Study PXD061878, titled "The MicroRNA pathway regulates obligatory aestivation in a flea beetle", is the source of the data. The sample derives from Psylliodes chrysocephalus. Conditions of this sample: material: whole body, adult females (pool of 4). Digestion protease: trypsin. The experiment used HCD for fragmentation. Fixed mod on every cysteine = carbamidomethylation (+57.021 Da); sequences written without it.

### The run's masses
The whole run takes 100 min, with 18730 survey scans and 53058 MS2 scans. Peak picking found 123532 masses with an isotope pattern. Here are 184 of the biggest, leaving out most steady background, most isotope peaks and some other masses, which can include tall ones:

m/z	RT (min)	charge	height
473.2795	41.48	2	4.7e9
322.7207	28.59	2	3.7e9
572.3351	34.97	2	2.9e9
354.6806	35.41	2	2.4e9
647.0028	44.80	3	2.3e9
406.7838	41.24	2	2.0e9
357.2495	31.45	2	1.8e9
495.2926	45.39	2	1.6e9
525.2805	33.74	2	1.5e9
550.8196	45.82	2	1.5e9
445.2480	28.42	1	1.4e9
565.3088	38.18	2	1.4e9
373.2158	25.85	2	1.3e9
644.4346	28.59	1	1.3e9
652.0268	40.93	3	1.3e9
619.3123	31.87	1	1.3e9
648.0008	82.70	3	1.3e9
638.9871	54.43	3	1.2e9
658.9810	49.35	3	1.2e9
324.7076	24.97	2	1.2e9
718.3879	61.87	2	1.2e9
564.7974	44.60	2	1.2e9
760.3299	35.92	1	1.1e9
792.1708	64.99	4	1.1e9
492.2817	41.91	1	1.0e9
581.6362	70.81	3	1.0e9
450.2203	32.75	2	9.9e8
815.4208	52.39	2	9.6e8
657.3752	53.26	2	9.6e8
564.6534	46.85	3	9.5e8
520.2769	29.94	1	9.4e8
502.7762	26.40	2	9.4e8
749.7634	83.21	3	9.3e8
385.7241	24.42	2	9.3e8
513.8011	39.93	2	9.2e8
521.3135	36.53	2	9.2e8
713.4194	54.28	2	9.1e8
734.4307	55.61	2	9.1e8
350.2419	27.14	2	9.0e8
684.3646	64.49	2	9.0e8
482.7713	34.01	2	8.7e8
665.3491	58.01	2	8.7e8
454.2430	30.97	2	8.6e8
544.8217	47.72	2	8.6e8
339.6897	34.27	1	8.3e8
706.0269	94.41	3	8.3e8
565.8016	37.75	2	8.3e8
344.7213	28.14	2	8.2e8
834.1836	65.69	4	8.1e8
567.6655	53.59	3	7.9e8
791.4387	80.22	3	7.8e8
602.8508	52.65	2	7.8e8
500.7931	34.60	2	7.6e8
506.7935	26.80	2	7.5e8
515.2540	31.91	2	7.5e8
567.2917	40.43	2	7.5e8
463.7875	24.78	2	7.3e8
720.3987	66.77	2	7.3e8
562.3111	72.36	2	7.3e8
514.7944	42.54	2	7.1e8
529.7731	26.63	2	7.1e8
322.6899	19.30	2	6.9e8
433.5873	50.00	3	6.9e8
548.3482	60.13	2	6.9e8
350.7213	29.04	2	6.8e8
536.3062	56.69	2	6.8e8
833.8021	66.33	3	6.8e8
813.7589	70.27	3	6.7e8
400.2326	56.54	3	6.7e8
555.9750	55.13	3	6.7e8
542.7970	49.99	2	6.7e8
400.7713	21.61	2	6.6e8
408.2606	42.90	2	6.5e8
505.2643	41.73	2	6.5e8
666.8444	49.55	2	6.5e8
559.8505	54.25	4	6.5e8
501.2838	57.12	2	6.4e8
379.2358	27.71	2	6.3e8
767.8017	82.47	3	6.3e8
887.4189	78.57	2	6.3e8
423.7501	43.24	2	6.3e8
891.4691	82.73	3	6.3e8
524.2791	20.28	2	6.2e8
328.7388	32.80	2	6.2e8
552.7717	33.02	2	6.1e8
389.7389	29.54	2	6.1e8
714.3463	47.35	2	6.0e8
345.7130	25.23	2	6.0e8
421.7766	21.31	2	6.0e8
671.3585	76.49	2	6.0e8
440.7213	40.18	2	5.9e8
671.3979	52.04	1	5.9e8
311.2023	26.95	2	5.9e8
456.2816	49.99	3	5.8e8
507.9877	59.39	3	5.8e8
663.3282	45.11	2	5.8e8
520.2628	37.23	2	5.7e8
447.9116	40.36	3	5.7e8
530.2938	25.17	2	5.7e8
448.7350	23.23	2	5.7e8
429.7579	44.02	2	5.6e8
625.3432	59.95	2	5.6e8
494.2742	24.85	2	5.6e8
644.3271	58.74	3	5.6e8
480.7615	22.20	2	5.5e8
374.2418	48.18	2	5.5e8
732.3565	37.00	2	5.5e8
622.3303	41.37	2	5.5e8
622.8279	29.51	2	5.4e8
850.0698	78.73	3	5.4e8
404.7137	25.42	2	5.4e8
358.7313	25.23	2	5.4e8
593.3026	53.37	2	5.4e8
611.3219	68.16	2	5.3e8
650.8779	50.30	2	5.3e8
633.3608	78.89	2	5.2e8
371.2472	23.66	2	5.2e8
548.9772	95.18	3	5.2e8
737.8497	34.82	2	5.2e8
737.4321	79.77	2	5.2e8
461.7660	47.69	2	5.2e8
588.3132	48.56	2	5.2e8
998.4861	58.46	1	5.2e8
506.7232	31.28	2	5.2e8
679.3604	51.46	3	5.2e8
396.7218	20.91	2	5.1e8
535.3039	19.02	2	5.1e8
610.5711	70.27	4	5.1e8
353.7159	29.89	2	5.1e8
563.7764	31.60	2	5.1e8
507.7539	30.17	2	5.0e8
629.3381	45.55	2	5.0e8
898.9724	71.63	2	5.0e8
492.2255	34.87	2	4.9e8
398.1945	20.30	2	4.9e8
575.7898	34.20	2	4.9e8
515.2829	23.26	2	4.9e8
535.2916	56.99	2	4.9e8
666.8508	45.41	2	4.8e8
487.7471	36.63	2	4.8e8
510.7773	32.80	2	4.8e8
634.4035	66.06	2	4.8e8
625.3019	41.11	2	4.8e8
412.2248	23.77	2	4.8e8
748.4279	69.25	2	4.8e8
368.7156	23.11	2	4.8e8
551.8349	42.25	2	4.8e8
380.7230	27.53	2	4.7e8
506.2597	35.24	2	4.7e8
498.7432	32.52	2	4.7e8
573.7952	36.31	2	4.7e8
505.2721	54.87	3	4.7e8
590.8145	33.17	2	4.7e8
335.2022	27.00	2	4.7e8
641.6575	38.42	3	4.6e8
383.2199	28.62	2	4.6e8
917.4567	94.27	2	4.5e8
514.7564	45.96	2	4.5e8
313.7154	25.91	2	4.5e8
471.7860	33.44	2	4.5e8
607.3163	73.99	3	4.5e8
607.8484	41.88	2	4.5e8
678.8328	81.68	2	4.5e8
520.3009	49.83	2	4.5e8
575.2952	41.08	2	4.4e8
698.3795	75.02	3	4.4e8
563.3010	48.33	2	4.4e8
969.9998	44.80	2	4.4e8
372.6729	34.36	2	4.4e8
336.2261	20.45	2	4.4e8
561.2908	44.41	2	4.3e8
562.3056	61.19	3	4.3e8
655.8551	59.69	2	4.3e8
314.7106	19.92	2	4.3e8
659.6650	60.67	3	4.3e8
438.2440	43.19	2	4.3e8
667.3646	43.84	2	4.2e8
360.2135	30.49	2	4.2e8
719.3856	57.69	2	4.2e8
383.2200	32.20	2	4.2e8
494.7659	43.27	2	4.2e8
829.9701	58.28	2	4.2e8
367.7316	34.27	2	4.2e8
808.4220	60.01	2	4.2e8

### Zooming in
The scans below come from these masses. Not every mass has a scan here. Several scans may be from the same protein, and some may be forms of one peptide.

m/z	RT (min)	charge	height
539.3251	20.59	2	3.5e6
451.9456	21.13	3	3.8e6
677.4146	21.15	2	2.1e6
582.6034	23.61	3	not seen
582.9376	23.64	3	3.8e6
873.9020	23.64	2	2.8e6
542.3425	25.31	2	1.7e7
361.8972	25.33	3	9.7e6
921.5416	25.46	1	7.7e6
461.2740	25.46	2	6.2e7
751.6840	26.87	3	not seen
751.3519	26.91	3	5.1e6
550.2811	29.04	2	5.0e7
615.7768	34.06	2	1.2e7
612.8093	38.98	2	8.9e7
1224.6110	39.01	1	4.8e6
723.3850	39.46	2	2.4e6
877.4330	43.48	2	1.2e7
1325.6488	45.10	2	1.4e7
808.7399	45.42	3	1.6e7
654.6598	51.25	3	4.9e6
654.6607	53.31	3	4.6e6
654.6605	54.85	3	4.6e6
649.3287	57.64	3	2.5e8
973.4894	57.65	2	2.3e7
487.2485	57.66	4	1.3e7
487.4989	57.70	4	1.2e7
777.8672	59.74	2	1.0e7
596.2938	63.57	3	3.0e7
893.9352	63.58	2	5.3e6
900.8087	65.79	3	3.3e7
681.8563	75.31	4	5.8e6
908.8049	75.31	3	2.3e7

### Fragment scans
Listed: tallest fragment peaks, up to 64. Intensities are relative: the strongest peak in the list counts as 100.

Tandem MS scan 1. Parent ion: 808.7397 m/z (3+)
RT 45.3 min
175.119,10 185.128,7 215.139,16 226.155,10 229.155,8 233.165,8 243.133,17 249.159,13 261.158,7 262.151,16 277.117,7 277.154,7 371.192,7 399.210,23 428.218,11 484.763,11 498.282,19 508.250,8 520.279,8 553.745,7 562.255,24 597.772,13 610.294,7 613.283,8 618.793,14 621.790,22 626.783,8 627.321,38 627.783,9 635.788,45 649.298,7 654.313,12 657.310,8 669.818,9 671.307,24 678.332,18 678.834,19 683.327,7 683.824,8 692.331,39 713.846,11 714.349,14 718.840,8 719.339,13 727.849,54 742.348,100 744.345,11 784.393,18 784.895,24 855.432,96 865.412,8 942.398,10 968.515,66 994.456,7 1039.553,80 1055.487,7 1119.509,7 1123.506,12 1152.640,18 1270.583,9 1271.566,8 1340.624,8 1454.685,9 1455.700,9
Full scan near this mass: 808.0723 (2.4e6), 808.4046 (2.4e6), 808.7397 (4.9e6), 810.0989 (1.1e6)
Annotated peaks:
- 175.119: y1
- 185.128: internal LA
- 215.139: a2
- 233.165: internal FL-28
- 243.133: b2
- 261.158: internal FL
- 262.151: y2
- 277.117: internal EF
- 371.192: b3
- 399.210: y3
- 428.218: y7^2+
- 484.763: y8^2+
- 498.282: y4
- 508.250: b4
- 520.279: y9^2+
- 553.745: b9-17^2+
- 562.255: b9^2+
- 610.294: y5-17
- 626.783: b10-18^2+
- 627.321: y5
- 635.788: b10^2+
- 683.327: b11-18^2+
- 683.824: b11-17^2+
- 692.331: b11^2+
- 718.840: b12-18^2+
- 719.339: b12-17^2+
- 727.849: b12^2+
- 742.348: y6
- 784.393: b13^2+
- 784.895: b13^2+ isotope
- 855.432: y7
- 865.412: b7
- 968.515: y8
- 994.456: b8
- 1039.553: y9
- 1123.506: b9
- 1152.640: y10
- 1270.583: b10
- 1454.685: b12
- 1455.700: b12 isotope
Best match: IEQHKNDEEFLALIDEVHSR selected as M+2 [confident]
Protein: Fatty acid synthase (PSYICH_LOCUS15116, A0A9P0DBQ1)

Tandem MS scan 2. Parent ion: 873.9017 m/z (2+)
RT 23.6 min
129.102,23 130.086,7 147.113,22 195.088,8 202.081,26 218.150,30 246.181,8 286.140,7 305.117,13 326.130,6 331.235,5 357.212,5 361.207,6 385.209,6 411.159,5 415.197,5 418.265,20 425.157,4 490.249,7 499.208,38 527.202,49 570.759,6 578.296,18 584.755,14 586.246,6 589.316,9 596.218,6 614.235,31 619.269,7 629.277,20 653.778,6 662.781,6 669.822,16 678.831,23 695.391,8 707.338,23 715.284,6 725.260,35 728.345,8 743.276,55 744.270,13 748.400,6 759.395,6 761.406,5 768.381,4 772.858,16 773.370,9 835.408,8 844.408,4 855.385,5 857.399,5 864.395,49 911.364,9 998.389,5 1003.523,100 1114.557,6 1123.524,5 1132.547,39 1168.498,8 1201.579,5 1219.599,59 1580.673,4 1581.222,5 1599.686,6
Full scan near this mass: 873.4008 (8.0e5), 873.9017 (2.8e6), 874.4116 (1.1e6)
Annotated peaks:
- 129.102: y1-18
- 130.086: y1-17
- 147.113: y1
- 195.088: internal GH
- 202.081: b2
- 218.150: y2
- 326.130: internal MGH
- 331.235: y3
- 411.159: internal GHSE
- 418.265: y4
- 499.208: a5
- 527.202: b5
- 578.296: y5
- 584.755: b12^2+
- 596.218: b6-18
- 614.235: b6
- 669.822: y13-18^2+
- 678.831: y13^2+
- 707.338: y14^2+
- 715.284: a7
- 725.260: b7-18
- 743.276: b7
- 748.400: y7
- 772.858: y15^2+
- 864.395: prec-18^2+
- 911.364: b9
- 998.389: b10
- 1003.523: y10
- 1114.557: y11-18
- 1168.498: b12
- 1201.579: y12-18
- 1219.599: y12
- 1599.686: b16
Best match: SNMGHSEPASGLCSLAK selected as M+1 [confident]
Protein: Fatty acid synthase (PSYICH_LOCUS15116, A0A9P0DBQ1)

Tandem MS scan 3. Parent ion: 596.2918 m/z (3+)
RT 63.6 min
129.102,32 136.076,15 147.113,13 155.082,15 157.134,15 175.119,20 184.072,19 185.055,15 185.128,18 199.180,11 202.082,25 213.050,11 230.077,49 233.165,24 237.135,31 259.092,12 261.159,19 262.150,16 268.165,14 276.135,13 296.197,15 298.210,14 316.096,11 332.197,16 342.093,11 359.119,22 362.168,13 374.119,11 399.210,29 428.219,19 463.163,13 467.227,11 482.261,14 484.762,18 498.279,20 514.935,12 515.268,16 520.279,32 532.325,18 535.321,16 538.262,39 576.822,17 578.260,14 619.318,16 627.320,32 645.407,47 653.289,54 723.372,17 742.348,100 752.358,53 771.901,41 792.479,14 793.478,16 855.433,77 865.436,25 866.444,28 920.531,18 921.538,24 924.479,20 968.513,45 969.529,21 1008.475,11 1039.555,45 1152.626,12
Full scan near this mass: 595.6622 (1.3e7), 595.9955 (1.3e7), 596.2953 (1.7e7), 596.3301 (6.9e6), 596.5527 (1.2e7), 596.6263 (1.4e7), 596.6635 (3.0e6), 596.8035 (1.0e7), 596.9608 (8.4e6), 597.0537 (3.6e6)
Annotated peaks:
- 175.119: y1
- 202.082: a2
- 213.050: b2-17
- 230.077: b2
- 262.150: y2
- 298.210: internal LAL
- 332.197: internal FLA
- 342.093: b3-17
- 359.119: b3
- 374.119: internal DEE
- 399.210: y3
- 428.219: y7^2+
- 484.762: y8^2+
- 498.279: y4
- 520.279: y9^2+
- 576.822: y10^2+
- 627.320: y5
- 742.348: y6
- 855.433: y7
- 968.513: y8
- 1039.555: y9
- 1152.626: y10
Best match: NDEEFLALIDEVHSR [confident]
Protein: Fatty acid synthase (PSYICH_LOCUS15116, A0A9P0DBQ1)
Likely co-fragmented peptide: VHPVVLFQIVDAYER (3+, m/z 595.66): b2 237.135, y3 467.227, b5 532.325, y4 538.262, b6 645.407, y5 653.289, y6 752.358, b7 792.479, y7 865.436, b8 920.531

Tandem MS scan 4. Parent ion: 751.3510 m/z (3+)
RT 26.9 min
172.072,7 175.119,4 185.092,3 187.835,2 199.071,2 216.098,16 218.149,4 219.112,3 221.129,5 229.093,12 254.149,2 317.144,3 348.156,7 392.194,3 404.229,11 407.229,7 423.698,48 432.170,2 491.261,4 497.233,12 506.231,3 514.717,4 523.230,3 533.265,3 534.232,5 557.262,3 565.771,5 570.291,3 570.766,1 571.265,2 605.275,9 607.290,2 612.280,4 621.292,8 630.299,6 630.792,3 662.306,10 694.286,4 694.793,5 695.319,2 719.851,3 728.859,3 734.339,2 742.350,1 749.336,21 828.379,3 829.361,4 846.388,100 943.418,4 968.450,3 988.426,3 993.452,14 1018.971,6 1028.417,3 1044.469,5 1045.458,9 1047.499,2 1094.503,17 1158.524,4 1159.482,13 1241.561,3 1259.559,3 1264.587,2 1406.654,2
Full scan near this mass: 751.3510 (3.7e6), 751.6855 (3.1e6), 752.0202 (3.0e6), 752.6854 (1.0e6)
Annotated peaks:
- 172.072: internal GN
- 175.119: y1
- 185.092: internal PS
- 199.071: b2-17
- 216.098: b2
- 317.144: b3
- 423.698: y8^2+
- 432.170: b4
- 497.233: y9^2+
- 514.717: b10-17^2+
- 523.230: b10^2+
- 570.766: b11-18^2+
- 571.265: b11-17^2+
- 605.275: y5
- 621.292: b12-18^2+
- 630.299: b12^2+
- 662.306: y6
- 695.319: b13-17^2+
- 749.336: y7
- 828.379: y8-18
- 829.361: y8-17
- 846.388: y8
- 968.450: y18^2+
- 988.426: b9
- 993.452: y9
- 1018.971: y19^2+
- 1028.417: b10-17
- 1045.458: b10
- 1094.503: y10
- 1158.524: b11
- 1241.561: b12-18
- 1264.587: y12
- 1406.654: b13
Best match: TNTDGNKEQGITFPSGGMQNR [confident]
Protein: Fatty acid synthase (PSYICH_LOCUS15116, A0A9P0DBQ1)

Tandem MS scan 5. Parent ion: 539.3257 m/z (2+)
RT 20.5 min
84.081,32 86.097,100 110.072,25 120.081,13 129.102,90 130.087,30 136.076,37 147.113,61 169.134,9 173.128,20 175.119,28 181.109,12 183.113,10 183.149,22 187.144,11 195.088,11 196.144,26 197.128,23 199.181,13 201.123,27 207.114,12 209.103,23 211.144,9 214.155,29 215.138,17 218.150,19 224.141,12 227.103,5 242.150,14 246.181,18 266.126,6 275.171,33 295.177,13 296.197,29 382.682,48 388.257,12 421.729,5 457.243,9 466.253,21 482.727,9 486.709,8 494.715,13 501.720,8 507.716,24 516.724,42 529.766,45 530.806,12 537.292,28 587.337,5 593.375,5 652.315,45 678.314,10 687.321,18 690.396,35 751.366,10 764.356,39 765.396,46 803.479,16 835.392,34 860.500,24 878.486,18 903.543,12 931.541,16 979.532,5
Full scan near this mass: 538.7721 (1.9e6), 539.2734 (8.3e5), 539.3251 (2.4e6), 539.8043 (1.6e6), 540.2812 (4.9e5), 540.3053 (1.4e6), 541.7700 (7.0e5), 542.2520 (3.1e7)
Annotated peaks:
- 84.081: immonium K-17
- 86.097: immonium L/I
- 129.102: y1-18
- 130.087: y1-17
- 136.076: immonium Y
- 147.113: y1
- 201.123: y2-17
- 218.150: y2
- 242.150: internal LGA
- 275.171: y3
- 388.257: y4
- 530.806: prec-17^2+
- 690.396: b6
- 803.479: b7
- 860.500: b8
- 903.543: y9-18
- 931.541: b9
Best match: RVYATVLGAK [probable]
Protein: Fatty acid synthase (PSYICH_LOCUS15116, A0A9P0DBQ1)

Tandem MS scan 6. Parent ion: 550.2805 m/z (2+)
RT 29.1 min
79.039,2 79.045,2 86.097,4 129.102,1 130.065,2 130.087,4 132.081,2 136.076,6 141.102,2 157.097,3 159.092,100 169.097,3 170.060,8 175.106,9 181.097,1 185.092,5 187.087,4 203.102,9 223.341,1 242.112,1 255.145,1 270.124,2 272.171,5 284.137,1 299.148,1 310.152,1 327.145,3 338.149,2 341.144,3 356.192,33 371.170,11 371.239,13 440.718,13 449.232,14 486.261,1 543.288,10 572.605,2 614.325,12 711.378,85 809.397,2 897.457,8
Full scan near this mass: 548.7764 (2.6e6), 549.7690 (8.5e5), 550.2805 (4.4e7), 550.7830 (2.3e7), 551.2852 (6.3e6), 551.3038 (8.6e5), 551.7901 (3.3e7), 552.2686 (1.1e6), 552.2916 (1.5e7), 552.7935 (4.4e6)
Annotated peaks:
- 141.102: internal PA-28
- 159.092: immonium W
- 169.097: internal PA
- 175.106: a2
- 185.092: b2-18
- 203.102: b2
- 255.145: y2-17
- 272.171: y2
- 284.137: internal WP
- 341.144: internal PAGD
- 356.192: y7^2+
- 371.170: b3-18
- 371.239: y3
- 440.718: y8-17^2+
- 449.232: y8^2+
- 486.261: y4
- 543.288: y5
- 614.325: y6
- 711.378: y7
- 897.457: y8
Best match: TTWPAGDVPR [confident]
Protein: Fatty acid synthase (PSYICH_LOCUS15116, A0A9P0DBQ1)

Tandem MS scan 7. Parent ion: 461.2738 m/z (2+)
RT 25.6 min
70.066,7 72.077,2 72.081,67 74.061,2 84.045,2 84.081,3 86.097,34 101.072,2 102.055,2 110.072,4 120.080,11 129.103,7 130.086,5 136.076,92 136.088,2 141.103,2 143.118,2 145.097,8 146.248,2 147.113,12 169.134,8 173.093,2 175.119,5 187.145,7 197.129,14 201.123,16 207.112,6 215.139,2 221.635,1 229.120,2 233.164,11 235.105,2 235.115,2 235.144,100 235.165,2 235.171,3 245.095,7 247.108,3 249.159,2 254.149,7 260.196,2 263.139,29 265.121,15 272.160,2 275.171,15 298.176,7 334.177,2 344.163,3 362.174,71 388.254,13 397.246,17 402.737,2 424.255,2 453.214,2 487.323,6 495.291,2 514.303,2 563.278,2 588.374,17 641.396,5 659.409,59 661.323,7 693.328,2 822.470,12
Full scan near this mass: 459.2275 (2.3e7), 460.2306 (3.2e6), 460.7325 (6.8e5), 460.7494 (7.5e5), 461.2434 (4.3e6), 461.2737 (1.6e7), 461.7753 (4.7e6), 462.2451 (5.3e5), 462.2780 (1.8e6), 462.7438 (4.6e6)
Against scan 5, the neutral mass is about 156.10 Da lighter. Shared peaks include that scan's y1, y3 and y4.
Annotated peaks:
- 72.081: immonium V
- 74.061: immonium T
- 84.081: immonium K-17
- 86.097: immonium L/I
- 129.103: y1-18
- 130.086: y1-17
- 136.076: immonium Y
- 145.097: internal AT-28
- 147.113: y1
- 173.093: internal AT
- 201.123: y2-17
- 207.112: internal YA-28
- 235.105: internal YA
- 235.144: a2
- 254.149: internal ATV-18
- 263.139: b2
- 272.160: internal ATV
- 275.171: y3
- 334.177: b3
- 388.254: y4
- 402.737: y8-18^2+
- 487.323: y5
- 588.374: y6
- 641.396: y7-18
- 659.409: y7
- 822.470: y8
Best match: VYATVLGAK [confident]
Protein: Fatty acid synthase (PSYICH_LOCUS15116, A0A9P0DBQ1)

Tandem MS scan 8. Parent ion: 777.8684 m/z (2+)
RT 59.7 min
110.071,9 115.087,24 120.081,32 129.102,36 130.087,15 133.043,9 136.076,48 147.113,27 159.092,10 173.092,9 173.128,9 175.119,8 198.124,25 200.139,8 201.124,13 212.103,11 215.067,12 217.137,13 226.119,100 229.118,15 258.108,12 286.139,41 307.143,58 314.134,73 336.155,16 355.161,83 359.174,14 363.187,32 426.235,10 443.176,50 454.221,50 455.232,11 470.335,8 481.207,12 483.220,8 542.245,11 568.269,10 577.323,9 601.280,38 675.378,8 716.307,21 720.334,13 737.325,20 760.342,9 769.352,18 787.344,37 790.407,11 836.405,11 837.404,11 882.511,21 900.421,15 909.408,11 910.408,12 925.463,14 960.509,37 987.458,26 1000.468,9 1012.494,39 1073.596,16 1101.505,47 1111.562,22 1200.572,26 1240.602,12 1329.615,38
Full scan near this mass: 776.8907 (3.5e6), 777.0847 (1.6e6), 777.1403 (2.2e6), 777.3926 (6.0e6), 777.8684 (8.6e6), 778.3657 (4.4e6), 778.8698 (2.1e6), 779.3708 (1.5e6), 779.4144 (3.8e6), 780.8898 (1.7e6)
Annotated peaks:
- 120.081: immonium F
- 129.102: y1-18
- 130.087: y1-17
- 133.043: immonium C(cam)
- 147.113: y1
- 173.128: internal SI-28
- 198.124: a2
- 201.124: internal SI
- 226.119: b2
- 229.118: internal EV
- 258.108: internal QE
- 307.143: y2
- 355.161: b3
- 481.207: internal ADFF
- 542.245: y9-18^2+
- 568.269: b5
- 601.280: y4
- 716.307: y5
- 720.334: y12-18^2+
- 769.352: prec-17^2+
- 787.344: y6
- 900.421: y7
- 987.458: y8
- 1200.572: y10
- 1329.615: y11
Best match: PQEVNSIADFFCK [confident]
Protein: Fatty acid synthase (PSYICH_LOCUS15116, A0A9P0DBQ1)

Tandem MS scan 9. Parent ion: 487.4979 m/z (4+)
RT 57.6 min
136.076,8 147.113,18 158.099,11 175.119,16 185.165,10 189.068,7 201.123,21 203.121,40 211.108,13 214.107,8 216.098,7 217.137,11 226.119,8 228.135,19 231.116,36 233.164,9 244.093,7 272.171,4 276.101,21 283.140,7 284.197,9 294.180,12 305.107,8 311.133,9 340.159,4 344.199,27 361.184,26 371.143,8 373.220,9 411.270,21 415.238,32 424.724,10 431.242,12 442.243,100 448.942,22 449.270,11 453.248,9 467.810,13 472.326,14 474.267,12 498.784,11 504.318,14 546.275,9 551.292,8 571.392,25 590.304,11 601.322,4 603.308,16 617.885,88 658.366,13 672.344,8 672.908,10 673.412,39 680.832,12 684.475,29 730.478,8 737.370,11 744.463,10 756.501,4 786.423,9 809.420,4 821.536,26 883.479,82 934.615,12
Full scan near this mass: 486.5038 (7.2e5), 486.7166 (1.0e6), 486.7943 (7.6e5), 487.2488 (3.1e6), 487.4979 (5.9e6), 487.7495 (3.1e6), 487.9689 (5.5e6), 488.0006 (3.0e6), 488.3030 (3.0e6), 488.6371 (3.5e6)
Annotated peaks:
- 147.113: y1
- 203.121: a2
- 231.116: b2
- 276.101: internal SGM
- 284.197: internal VIA
- 294.180: y2
- 340.159: internal PQN
- 344.199: b3
- 415.238: b4
- 431.242: y3
- 442.243: y7^2+
- 453.248: internal IPQN
- 498.784: y8^2+
- 546.275: b5
- 590.304: internal PQNLH
- 658.366: y5
- 737.370: internal PQNLHF
- 786.423: y6
- 883.479: y7
Best match: MVIAMESGMIPQNLHFK selected as M+1 [confident]
Protein: Fatty acid synthase (PSYICH_LOCUS15116, A0A9P0DBQ1)

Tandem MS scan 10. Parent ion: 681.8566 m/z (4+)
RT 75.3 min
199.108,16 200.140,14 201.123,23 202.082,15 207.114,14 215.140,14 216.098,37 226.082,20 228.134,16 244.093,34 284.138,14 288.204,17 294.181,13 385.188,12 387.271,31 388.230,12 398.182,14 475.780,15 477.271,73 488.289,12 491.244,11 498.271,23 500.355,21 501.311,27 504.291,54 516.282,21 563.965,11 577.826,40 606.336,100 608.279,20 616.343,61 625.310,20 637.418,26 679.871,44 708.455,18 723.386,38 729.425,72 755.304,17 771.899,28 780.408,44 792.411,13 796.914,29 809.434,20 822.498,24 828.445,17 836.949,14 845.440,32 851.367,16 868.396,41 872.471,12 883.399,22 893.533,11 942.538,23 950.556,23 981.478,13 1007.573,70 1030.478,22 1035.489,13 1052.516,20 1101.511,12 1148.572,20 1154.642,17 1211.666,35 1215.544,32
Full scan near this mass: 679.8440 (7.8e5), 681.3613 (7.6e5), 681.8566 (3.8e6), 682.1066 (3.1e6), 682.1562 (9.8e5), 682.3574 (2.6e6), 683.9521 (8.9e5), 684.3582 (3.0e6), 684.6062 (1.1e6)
Annotated peaks:
- 200.140: internal IN-28
- 202.082: internal NS
- 216.098: a2
- 226.082: b2-18
- 228.134: internal IN
- 244.093: b2
- 284.138: internal PW
- 288.204: y2
- 387.271: y3
- 398.182: internal PWN
- 475.780: y9^2+
- 500.355: y4
- 504.291: y10^2+
- 577.826: y11^2+
- 606.336: y12^2+
- 625.310: internal PWNGGI
- 637.418: y5
- 679.871: y13^2+
- 708.455: y6
- 723.386: y14^2+
- 771.899: y15-17^2+
- 780.408: y15^2+
- 822.498: y7
- 828.445: y16-17^2+
- 836.949: y16^2+
- 851.367: b8-17
- 868.396: b8
- 872.471: y17^2+
- 893.533: y8
- 950.556: y9
- 981.478: b9
- 1007.573: y10
- 1035.489: b10-17
- 1052.516: b10
- 1148.572: b11-17
- 1154.642: y11
- 1211.666: y12
Best match: NEPWNGGILAINSFGFGGANAHIVLR [confident]
Protein: Fatty acid synthase (PSYICH_LOCUS15116, A0A9P0DBQ1)

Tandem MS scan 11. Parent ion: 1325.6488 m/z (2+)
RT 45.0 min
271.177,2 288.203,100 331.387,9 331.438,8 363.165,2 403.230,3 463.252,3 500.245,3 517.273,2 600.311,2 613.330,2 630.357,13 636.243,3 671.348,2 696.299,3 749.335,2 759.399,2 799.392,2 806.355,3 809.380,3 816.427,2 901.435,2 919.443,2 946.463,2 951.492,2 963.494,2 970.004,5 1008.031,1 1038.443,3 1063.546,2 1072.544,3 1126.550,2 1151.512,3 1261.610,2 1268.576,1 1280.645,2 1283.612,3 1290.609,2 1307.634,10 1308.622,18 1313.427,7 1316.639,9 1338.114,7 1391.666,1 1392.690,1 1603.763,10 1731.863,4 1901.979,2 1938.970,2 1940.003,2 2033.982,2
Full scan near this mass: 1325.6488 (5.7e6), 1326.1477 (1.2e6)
Annotated peaks:
- 463.252: y5
- 600.311: y6
- 636.243: b5
- 671.348: y7
- 749.335: b6
- 806.355: b7
- 901.435: b8-18
- 919.443: b8
- 951.492: y18^2+
- 1008.031: y19^2+
- 1063.546: y20-18^2+
- 1072.544: y20^2+
- 1316.639: prec-18^2+
- 1603.763: y15
- 1731.863: y16
- 1901.979: y18
- 2033.982: b18-17
Best match: EVYDEIGIKPEEVSYVEAHGTGTK [probable]
Protein: Fatty acid synthase (PSYICH_LOCUS15116, A0A9P0DBQ1)

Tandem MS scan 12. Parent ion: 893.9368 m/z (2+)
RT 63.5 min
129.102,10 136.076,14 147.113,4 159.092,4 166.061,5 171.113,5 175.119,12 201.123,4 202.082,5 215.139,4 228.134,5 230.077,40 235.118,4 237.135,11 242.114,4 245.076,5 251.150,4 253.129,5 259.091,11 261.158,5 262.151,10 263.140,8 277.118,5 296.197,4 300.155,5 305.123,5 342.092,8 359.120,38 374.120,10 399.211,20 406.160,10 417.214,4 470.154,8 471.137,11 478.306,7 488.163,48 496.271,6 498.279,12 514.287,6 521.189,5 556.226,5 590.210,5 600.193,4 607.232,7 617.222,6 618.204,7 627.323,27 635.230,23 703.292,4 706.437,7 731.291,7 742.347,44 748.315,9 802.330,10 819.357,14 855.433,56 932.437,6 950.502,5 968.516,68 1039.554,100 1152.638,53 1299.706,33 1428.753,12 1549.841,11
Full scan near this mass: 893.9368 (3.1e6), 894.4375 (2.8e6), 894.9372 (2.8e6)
The same neutral mass as scan 3, in a different charge state and at about the same time. The peaks in common include scan 3's y3, y4, y5, y6, y7, y8, y9 and y10.
Annotated peaks:
- 175.119: y1
- 202.082: a2
- 230.077: b2
- 237.135: internal VH
- 245.076: internal DE
- 259.091: internal EE
- 261.158: internal FL
- 262.151: y2
- 277.118: internal EF
- 342.092: b3-17
- 359.120: b3
- 374.120: internal DEE
- 399.211: y3
- 406.160: internal EEF
- 470.154: b4-18
- 471.137: b4-17
- 488.163: b4
- 498.279: y4
- 521.189: internal DEEF
- 607.232: a5
- 617.222: b5-18
- 618.204: b5-17
- 627.323: y5
- 635.230: b5
- 731.291: b6-17
- 742.347: y6
- 748.315: b6
- 802.330: b7-17
- 819.357: b7
- 855.433: y7
- 932.437: b8
- 950.502: y8-18
- 968.516: y8
- 1039.554: y9
- 1152.638: y10
- 1299.706: y11
- 1428.753: y12
Best match: NDEEFLALIDEVHSR [confident]
Protein: Fatty acid synthase (PSYICH_LOCUS15116, A0A9P0DBQ1)

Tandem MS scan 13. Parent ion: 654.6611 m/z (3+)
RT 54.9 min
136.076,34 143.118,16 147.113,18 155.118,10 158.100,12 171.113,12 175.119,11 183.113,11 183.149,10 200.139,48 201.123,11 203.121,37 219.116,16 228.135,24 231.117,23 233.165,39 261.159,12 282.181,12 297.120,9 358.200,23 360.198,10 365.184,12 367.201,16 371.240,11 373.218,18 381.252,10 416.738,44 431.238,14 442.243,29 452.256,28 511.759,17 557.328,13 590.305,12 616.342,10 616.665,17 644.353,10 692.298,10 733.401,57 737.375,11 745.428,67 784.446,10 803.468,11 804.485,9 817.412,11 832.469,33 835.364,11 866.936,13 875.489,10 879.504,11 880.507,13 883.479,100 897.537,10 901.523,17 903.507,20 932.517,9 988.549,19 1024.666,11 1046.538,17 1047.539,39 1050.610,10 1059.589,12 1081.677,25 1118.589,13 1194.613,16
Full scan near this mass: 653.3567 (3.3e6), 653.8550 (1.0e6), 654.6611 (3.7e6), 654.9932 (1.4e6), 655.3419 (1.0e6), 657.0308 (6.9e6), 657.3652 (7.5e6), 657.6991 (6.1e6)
Annotated peaks:
- 147.113: y1
- 203.121: a2
- 231.117: b2
- 431.238: y3
- 442.243: y7^2+
- 835.364: b8
- 883.479: y7
Best match: MVIAM[+15.9949]ESGMIPQNLHFK [possible]; else MVIAMESGM[+15.9949]IPQNLHFK [unlikely]
Protein: Fatty acid synthase (PSYICH_LOCUS15116, A0A9P0DBQ1)

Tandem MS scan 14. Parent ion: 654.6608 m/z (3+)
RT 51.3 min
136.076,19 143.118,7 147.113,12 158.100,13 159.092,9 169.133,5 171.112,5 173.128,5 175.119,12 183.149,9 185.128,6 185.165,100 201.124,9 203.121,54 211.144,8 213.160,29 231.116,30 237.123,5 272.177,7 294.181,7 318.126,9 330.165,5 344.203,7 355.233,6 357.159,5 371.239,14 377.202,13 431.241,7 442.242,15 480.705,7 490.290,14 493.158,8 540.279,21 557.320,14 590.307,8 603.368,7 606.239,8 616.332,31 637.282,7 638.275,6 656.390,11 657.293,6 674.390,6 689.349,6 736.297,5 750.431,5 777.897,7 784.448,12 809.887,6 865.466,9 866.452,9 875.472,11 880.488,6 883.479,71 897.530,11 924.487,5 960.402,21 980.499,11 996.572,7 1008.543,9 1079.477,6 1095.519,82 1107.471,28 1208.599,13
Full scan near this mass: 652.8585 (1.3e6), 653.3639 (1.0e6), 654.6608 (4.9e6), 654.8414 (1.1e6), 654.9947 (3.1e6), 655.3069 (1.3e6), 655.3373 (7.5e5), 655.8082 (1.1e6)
Annotated peaks:
- 147.113: y1
- 203.121: a2
- 231.116: b2
- 294.181: y2
- 344.203: b3
- 431.241: y3
- 442.242: y7^2+
- 590.307: internal PQNLH
- 809.887: y14^2+
- 866.452: y7-17
- 883.479: y7
- 996.572: y8
- 1079.477: b10
Best match: MVIAM[+15.9949]ESGMIPQNLHFK [possible]; else MVIAMESGM[+15.9949]IPQNLHFK [unlikely]
Protein: Fatty acid synthase (PSYICH_LOCUS15116, A0A9P0DBQ1)
Likely co-fragmented peptide: VIDDDFILTEK (2+, m/z 654.34): b2 213.160, y3 377.202, y4 490.290, y5 603.368, y7 865.466, y8 980.499, y9 1095.519, y10 1208.599

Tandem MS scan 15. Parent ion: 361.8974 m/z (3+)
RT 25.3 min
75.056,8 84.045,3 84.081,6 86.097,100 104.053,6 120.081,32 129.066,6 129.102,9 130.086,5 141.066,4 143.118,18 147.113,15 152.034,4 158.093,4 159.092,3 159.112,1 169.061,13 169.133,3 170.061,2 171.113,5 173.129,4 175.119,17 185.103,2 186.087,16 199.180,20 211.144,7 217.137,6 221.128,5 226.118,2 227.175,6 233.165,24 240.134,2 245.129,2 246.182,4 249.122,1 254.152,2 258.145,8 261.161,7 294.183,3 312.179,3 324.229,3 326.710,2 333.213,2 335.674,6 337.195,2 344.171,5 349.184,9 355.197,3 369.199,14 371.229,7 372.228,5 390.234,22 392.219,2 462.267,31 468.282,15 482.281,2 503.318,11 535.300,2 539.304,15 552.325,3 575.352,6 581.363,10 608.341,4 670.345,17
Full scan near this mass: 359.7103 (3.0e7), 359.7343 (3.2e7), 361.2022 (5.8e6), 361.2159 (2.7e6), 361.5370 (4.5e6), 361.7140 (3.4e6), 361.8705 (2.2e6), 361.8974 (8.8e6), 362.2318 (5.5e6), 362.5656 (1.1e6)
Annotated peaks:
- 84.045: immonium E-18
- 84.081: immonium K-17
- 86.097: immonium L/I
- 129.102: y1-18
- 130.086: y1-17
- 147.113: y1
- 240.134: b2-18
- 246.182: y2
- 258.145: b2
- 324.229: internal PLL
- 333.213: y3
- 355.197: b3
- 371.229: internal LIGS
- 372.228: y4-18
- 390.234: y4
- 468.282: b4
- 503.318: y5
- 581.363: b5
Best match: KEPLLIGSVK [confident]
Protein: Fatty acid synthase (PSYICH_LOCUS15116, A0A9P0DBQ1)
Likely co-fragmented peptide: GQLIMGIGHR (3+, m/z 361.20): y1 175.119, b2 186.087, y2 312.179, y3 369.199, y4 482.281, y5 539.304, y6 670.345

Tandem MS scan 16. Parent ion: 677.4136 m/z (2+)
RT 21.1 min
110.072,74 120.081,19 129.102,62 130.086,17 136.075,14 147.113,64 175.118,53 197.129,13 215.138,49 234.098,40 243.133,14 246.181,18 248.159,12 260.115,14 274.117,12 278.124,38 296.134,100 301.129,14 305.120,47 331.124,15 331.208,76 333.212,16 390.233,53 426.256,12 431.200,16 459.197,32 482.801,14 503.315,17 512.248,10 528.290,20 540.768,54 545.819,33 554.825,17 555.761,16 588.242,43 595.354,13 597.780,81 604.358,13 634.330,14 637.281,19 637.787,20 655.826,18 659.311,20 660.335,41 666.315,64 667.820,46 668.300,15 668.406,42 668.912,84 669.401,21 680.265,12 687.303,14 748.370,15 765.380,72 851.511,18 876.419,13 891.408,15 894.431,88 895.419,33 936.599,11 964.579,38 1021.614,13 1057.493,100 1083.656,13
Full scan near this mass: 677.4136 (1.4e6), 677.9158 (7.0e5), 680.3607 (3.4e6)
Relative to scan 15, this peptide measures about 270.14 Da heavier. The peaks in common include scan 15's y1, y2, y3, y4 and y5. Shifted by that mass: that scan's b2 to 528.290 (b4 here), b5 to 851.511 (b7 here).
Annotated peaks:
- 129.102: y1-18
- 130.086: y1-17
- 147.113: y1
- 246.181: y2
- 333.212: y3
- 390.233: y4
- 426.256: b7^2+
- 482.801: b8^2+
- 503.315: y5
- 528.290: b4
- 545.819: b10-18^2+
- 554.825: b10^2+
- 595.354: b11-18^2+
- 604.358: b11^2+
- 668.406: prec-18^2+
- 851.511: b7
- 936.599: a8
- 964.579: b8
- 1021.614: b9
- 1083.656: y10
Best match: NRKEPLLIGSVK [confident]
Protein: Fatty acid synthase (PSYICH_LOCUS15116, A0A9P0DBQ1)

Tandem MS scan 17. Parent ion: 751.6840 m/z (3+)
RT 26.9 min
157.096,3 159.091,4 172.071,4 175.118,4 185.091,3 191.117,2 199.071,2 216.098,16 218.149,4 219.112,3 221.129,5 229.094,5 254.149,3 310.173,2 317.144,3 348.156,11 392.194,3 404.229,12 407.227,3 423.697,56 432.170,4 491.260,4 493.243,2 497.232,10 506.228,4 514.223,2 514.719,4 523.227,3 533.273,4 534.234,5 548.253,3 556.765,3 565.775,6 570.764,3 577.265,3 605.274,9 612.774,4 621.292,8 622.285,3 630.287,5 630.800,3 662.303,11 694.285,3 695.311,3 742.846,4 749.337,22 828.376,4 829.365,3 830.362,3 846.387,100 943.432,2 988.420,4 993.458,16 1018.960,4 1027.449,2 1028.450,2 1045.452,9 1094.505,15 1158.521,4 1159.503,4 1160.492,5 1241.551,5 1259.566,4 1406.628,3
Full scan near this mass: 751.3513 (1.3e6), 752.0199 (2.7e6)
Annotated peaks:
- 157.096: internal PS-28
- 172.071: internal GN
- 175.118: y1
- 185.091: internal PS
- 199.071: b2-17
- 216.098: b2
- 317.144: b3
- 423.697: y8^2+
- 432.170: b4
- 497.232: y9^2+
- 514.223: b10-18^2+
- 514.719: b10-17^2+
- 523.227: b10^2+
- 548.253: y4
- 570.764: b11-18^2+
- 605.274: y5
- 621.292: b12-18^2+
- 630.287: b12^2+
- 662.303: y6
- 695.311: b13-17^2+
- 749.337: y7
- 828.376: y8-18
- 829.365: y8-17
- 830.362: y8-17 isotope
- 846.387: y8
- 988.420: b9
- 993.458: y9
- 1018.960: y19^2+
- 1027.449: b10-18
- 1028.450: b10-18 isotope
- 1045.452: b10
- 1094.505: y10
- 1158.521: b11
- 1241.551: b12-18
- 1259.566: b12
- 1406.628: b13
Best match: TNTDGNKEQGITFPSGGMQNR selected as M+1 [confident]
Protein: Fatty acid synthase (PSYICH_LOCUS15116, A0A9P0DBQ1)

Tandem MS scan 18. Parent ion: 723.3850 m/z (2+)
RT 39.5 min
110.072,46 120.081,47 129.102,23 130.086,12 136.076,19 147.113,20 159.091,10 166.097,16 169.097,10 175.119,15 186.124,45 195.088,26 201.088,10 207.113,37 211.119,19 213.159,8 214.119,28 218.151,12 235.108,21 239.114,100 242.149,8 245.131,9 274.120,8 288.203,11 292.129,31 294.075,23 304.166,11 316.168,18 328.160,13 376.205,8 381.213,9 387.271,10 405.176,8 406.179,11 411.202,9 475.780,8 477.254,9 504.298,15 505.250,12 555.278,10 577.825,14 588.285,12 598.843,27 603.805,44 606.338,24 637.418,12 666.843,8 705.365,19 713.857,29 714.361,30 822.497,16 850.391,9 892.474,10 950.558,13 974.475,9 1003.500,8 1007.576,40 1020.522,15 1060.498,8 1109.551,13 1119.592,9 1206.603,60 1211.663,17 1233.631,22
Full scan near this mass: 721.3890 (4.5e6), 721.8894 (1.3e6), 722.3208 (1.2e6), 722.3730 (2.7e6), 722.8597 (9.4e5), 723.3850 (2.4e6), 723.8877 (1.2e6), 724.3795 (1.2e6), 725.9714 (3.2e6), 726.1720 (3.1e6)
Against scan 10, this peptide measures about 1278.64 Da lighter. Recurring here: that scan's y5, y7, y9, y9^2+, y10, y11^2+, y12 and y12^2+.
Annotated peaks:
- 110.072: immonium H
- 120.081: immonium F
- 175.119: y1
- 207.113: a2
- 235.108: b2
- 274.120: b3-18
- 288.203: y2
- 292.129: b3
- 387.271: y3
- 475.780: y9^2+
- 577.825: y11^2+
- 606.338: y12^2+
- 637.418: y5
- 822.497: y7
- 950.558: y9
- 1007.576: y10
- 1211.663: y12
Best match: SFGFGGANAHIVLR [confident]
Protein: Fatty acid synthase (PSYICH_LOCUS15116, A0A9P0DBQ1)

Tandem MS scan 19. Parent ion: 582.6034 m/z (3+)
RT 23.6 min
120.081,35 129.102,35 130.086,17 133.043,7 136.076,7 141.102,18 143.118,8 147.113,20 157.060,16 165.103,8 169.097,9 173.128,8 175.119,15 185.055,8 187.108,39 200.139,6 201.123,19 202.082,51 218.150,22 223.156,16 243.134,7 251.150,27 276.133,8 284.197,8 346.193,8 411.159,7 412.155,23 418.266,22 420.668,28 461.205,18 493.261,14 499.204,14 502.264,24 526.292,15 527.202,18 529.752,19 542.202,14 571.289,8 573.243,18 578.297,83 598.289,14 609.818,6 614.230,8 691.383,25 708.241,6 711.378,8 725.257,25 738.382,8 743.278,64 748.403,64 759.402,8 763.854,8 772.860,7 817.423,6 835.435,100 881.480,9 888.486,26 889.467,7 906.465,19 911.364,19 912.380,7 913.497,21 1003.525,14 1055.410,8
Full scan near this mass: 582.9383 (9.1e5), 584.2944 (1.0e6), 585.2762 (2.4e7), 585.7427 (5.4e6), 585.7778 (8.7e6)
Annotated peaks:
- 129.102: y1-18
- 130.086: y1-17
- 133.043: immonium C(cam)
- 141.102: internal PA-28
- 147.113: y1
- 169.097: internal PA
- 185.055: b2-17
- 200.139: y2-18
- 201.123: y2-17
- 202.082: b2
- 218.150: y2
- 346.193: y6^2+
- 411.159: internal GHSE
- 412.155: b8-17^2+
- 418.266: y4
- 420.668: b8^2+
- 493.261: y10-18^2+
- 502.264: y10^2+
- 527.202: b5
- 578.297: y5
- 614.230: b6
- 691.383: y6
- 725.257: b7-18
- 743.278: b7
- 748.403: y7
- 763.854: y15-18^2+
- 772.860: y15^2+
- 817.423: y8-18
- 835.435: y8
- 906.465: y9
- 911.364: b9
- 1003.525: y10
- 1055.410: b11
Best match: SNMGHSEPASGLCSLAK [confident]
Protein: Fatty acid synthase (PSYICH_LOCUS15116, A0A9P0DBQ1)

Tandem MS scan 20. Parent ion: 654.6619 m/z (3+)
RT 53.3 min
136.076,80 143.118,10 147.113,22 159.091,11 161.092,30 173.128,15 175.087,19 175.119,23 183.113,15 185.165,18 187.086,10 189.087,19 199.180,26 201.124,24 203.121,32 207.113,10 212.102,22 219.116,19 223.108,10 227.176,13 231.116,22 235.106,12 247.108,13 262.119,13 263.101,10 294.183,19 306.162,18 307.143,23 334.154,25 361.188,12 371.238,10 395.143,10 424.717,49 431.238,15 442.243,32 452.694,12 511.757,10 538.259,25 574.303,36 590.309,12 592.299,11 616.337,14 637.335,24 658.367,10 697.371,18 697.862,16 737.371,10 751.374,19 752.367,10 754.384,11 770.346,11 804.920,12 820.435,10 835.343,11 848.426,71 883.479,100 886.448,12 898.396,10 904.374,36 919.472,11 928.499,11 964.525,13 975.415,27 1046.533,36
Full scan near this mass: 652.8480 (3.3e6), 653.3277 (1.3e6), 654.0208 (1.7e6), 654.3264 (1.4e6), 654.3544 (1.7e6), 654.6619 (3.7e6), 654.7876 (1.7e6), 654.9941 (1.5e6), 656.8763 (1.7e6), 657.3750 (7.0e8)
Annotated peaks:
- 147.113: y1
- 203.121: a2
- 231.116: b2
- 294.183: y2
- 431.238: y3
- 442.243: y7^2+
- 592.299: y10-17^2+
- 658.367: y5
- 883.479: y7
Best match: MVIAMESGM[+15.9949]IPQNLHFK [possible]; else MVIAM[+15.9949]ESGMIPQNLHFK [possible]
Protein: Fatty acid synthase (PSYICH_LOCUS15116, A0A9P0DBQ1)

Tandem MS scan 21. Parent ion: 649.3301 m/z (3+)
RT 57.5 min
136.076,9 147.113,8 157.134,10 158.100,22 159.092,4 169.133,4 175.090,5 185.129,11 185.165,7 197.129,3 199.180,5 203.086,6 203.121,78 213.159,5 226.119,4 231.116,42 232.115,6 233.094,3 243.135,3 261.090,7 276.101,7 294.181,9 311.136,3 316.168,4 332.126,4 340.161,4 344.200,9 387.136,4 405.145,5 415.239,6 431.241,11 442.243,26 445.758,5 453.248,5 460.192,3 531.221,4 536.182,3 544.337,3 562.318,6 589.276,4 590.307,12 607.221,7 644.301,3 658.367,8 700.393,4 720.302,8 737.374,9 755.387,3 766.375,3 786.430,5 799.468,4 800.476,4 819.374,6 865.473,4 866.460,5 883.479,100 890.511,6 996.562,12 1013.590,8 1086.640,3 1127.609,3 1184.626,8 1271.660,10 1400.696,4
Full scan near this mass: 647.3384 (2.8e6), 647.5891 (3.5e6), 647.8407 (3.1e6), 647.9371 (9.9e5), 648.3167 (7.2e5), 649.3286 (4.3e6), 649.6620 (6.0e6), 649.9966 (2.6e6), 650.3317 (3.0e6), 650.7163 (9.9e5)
Annotated peaks:
- 147.113: y1
- 157.134: internal IA-28
- 175.090: internal AM-28
- 185.129: internal IA
- 185.165: internal VI-28
- 203.086: internal AM
- 203.121: a2
- 213.159: internal VI
- 226.119: internal PQ
- 231.116: b2
- 233.094: internal ME-28
- 261.090: internal ME
- 276.101: internal SGM
- 294.181: y2
- 316.168: internal IAM
- 332.126: internal AME
- 340.161: internal PQN
- 344.200: b3
- 405.145: internal MESG
- 415.239: b4
- 431.241: y3
- 442.243: y7^2+
- 453.248: internal IPQN
- 590.307: internal PQNLH
- 658.367: y5
- 737.374: internal PQNLHF
- 766.375: y13^2+
- 786.430: y6
- 819.374: b8
- 866.460: y7-17
- 883.479: y7
- 996.562: y8
- 1127.609: y9
- 1184.626: y10
- 1271.660: y11
- 1400.696: y12
Best match: MVIAMESGMIPQNLHFK [confident]
Protein: Fatty acid synthase (PSYICH_LOCUS15116, A0A9P0DBQ1)

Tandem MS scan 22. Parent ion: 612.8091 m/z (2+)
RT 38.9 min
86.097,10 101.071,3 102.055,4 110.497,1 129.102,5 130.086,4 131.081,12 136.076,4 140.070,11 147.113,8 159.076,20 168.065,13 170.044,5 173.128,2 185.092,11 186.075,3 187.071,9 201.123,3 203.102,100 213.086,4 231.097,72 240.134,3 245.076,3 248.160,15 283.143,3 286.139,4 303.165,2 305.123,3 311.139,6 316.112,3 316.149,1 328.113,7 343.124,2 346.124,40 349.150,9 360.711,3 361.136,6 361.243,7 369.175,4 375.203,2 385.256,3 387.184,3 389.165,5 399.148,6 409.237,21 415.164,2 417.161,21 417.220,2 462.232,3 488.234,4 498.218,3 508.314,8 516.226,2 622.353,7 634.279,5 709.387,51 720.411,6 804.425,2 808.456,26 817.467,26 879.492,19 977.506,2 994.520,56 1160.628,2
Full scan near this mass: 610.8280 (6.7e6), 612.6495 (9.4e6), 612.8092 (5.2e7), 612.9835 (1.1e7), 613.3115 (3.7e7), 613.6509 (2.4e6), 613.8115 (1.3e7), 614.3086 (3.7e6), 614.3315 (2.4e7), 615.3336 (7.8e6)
Annotated peaks:
- 86.097: immonium L/I
- 102.055: immonium E
- 129.102: y1-18
- 130.086: y1-17
- 147.113: y1
- 187.071: internal DA
- 203.102: a2
- 213.086: b2-18
- 231.097: b2
- 245.076: internal ED
- 248.160: y2
- 286.139: internal DAV
- 303.165: y5-17^2+
- 316.112: internal EDA
- 328.113: b3-18
- 346.124: b3
- 349.150: internal SNF
- 361.243: y3
- 375.203: internal NFL
- 389.165: a4
- 399.148: b4-18
- 417.161: b4
- 462.232: internal SNFL
- 488.234: a5
- 498.218: b5-18
- 508.314: y4
- 516.226: b5
- 622.353: y5
- 709.387: y6
- 808.456: y7
- 879.492: y8
- 994.520: y9
Best match: TEDAVSNFLTK [confident]
Protein: Fatty acid synthase (PSYICH_LOCUS15116, A0A9P0DBQ1)
Likely co-fragmented peptide: SASDIAMTELPPTHPIR (3+, m/z 612.65): b2 159.076, b4 361.136, y3 385.256, y6 720.411, y7 817.467

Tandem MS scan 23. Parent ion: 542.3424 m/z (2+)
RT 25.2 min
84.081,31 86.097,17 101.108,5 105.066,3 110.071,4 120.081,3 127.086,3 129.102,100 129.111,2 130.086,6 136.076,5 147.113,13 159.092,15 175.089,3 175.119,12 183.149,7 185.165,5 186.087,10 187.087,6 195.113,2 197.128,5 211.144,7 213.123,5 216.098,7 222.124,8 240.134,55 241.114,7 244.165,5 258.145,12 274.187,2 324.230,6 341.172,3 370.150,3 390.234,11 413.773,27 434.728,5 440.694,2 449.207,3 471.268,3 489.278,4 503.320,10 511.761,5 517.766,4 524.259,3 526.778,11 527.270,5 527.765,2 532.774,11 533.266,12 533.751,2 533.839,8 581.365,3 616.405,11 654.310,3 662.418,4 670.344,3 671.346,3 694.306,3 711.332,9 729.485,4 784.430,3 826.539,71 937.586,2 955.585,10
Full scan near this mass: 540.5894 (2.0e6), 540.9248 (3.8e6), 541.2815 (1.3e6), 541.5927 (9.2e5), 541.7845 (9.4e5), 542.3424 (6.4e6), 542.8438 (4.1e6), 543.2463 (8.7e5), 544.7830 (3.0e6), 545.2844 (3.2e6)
Same neutral mass as scan 15, in a different charge state and at about the same time. Shared peaks include scan 15's b2, b5, y1, y4 and y5.
Annotated peaks:
- 84.081: immonium K-17
- 86.097: immonium L/I
- 101.108: a1
- 129.102: y1-18
- 130.086: y1-17
- 147.113: y1
- 183.149: internal PL-28
- 211.144: internal PL
- 240.134: b2-18
- 258.145: b2
- 324.230: internal PLL
- 390.234: y4
- 413.773: y8^2+
- 503.320: y5
- 581.365: b5
- 616.405: y6
- 729.485: y7
- 826.539: y8
- 955.585: y9
Best match: KEPLLIGSVK [confident]
Protein: Fatty acid synthase (PSYICH_LOCUS15116, A0A9P0DBQ1)

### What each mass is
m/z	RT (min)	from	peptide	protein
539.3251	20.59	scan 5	RVYATVLGAK	Fatty acid synthase (A0A9P0DBQ1)
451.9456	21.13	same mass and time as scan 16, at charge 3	NRKEPLLIGSVK	Fatty acid synthase (A0A9P0DBQ1)
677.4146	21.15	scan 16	NRKEPLLIGSVK	Fatty acid synthase (A0A9P0DBQ1)
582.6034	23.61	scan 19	SNMGHSEPASGLCSLAK	Fatty acid synthase (A0A9P0DBQ1)
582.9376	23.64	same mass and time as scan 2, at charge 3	SNMGHSEPASGLCSLAK selected as M+1	Fatty acid synthase (A0A9P0DBQ1)
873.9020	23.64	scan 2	SNMGHSEPASGLCSLAK selected as M+1	Fatty acid synthase (A0A9P0DBQ1)
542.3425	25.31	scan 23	KEPLLIGSVK	Fatty acid synthase (A0A9P0DBQ1)
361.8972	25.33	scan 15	KEPLLIGSVK	Fatty acid synthase (A0A9P0DBQ1)
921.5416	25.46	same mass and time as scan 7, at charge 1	VYATVLGAK	Fatty acid synthase (A0A9P0DBQ1)
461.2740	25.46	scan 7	VYATVLGAK	Fatty acid synthase (A0A9P0DBQ1)
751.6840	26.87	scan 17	TNTDGNKEQGITFPSGGMQNR selected as M+1	Fatty acid synthase (A0A9P0DBQ1)
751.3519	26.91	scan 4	TNTDGNKEQGITFPSGGMQNR	Fatty acid synthase (A0A9P0DBQ1)
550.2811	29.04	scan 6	TTWPAGDVPR	Fatty acid synthase (A0A9P0DBQ1)
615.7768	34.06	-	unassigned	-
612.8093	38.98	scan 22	TEDAVSNFLTK	Fatty acid synthase (A0A9P0DBQ1)
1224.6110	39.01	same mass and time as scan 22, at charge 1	TEDAVSNFLTK	Fatty acid synthase (A0A9P0DBQ1)
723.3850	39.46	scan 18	SFGFGGANAHIVLR	Fatty acid synthase (A0A9P0DBQ1)
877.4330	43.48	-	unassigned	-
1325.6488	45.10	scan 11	EVYDEIGIKPEEVSYVEAHGTGTK	Fatty acid synthase (A0A9P0DBQ1)
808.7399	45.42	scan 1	IEQHKNDEEFLALIDEVHSR selected as M+2	Fatty acid synthase (A0A9P0DBQ1)
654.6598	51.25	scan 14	MVIAM[+15.9949]ESGMIPQNLHFK (site uncertain)	Fatty acid synthase (A0A9P0DBQ1)
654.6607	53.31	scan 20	MVIAMESGM[+15.9949]IPQNLHFK (site uncertain)	Fatty acid synthase (A0A9P0DBQ1)
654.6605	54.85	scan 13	MVIAM[+15.9949]ESGMIPQNLHFK (site uncertain)	Fatty acid synthase (A0A9P0DBQ1)
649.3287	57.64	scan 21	MVIAMESGMIPQNLHFK	Fatty acid synthase (A0A9P0DBQ1)
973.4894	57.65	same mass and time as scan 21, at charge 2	MVIAMESGMIPQNLHFK	Fatty acid synthase (A0A9P0DBQ1)
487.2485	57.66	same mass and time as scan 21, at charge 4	MVIAMESGMIPQNLHFK	Fatty acid synthase (A0A9P0DBQ1)
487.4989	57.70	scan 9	MVIAMESGMIPQNLHFK selected as M+1	Fatty acid synthase (A0A9P0DBQ1)
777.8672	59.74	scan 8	PQEVNSIADFFCK	Fatty acid synthase (A0A9P0DBQ1)
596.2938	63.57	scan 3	NDEEFLALIDEVHSR	Fatty acid synthase (A0A9P0DBQ1)
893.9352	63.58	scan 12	NDEEFLALIDEVHSR	Fatty acid synthase (A0A9P0DBQ1)
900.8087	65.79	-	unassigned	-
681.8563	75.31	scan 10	NEPWNGGILAINSFGFGGANAHIVLR	Fatty acid synthase (A0A9P0DBQ1)
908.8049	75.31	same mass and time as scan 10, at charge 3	NEPWNGGILAINSFGFGGANAHIVLR	Fatty acid synthase (A0A9P0DBQ1)

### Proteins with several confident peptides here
- Scans 1, 2, 3, 4, 5, 6, 7, 8, 9, 10, 11, 12, 13, 14, 15, 16, 17, 18, 19, 20, 21, 22 and 23: 15 peptides of Fatty acid synthase (PSYICH_LOCUS15116, A0A9P0DBQ1). These scans cover residues 257-287, 291-314, 318-376, 396-421, 428-437 and 445-475 of its 2380 residues.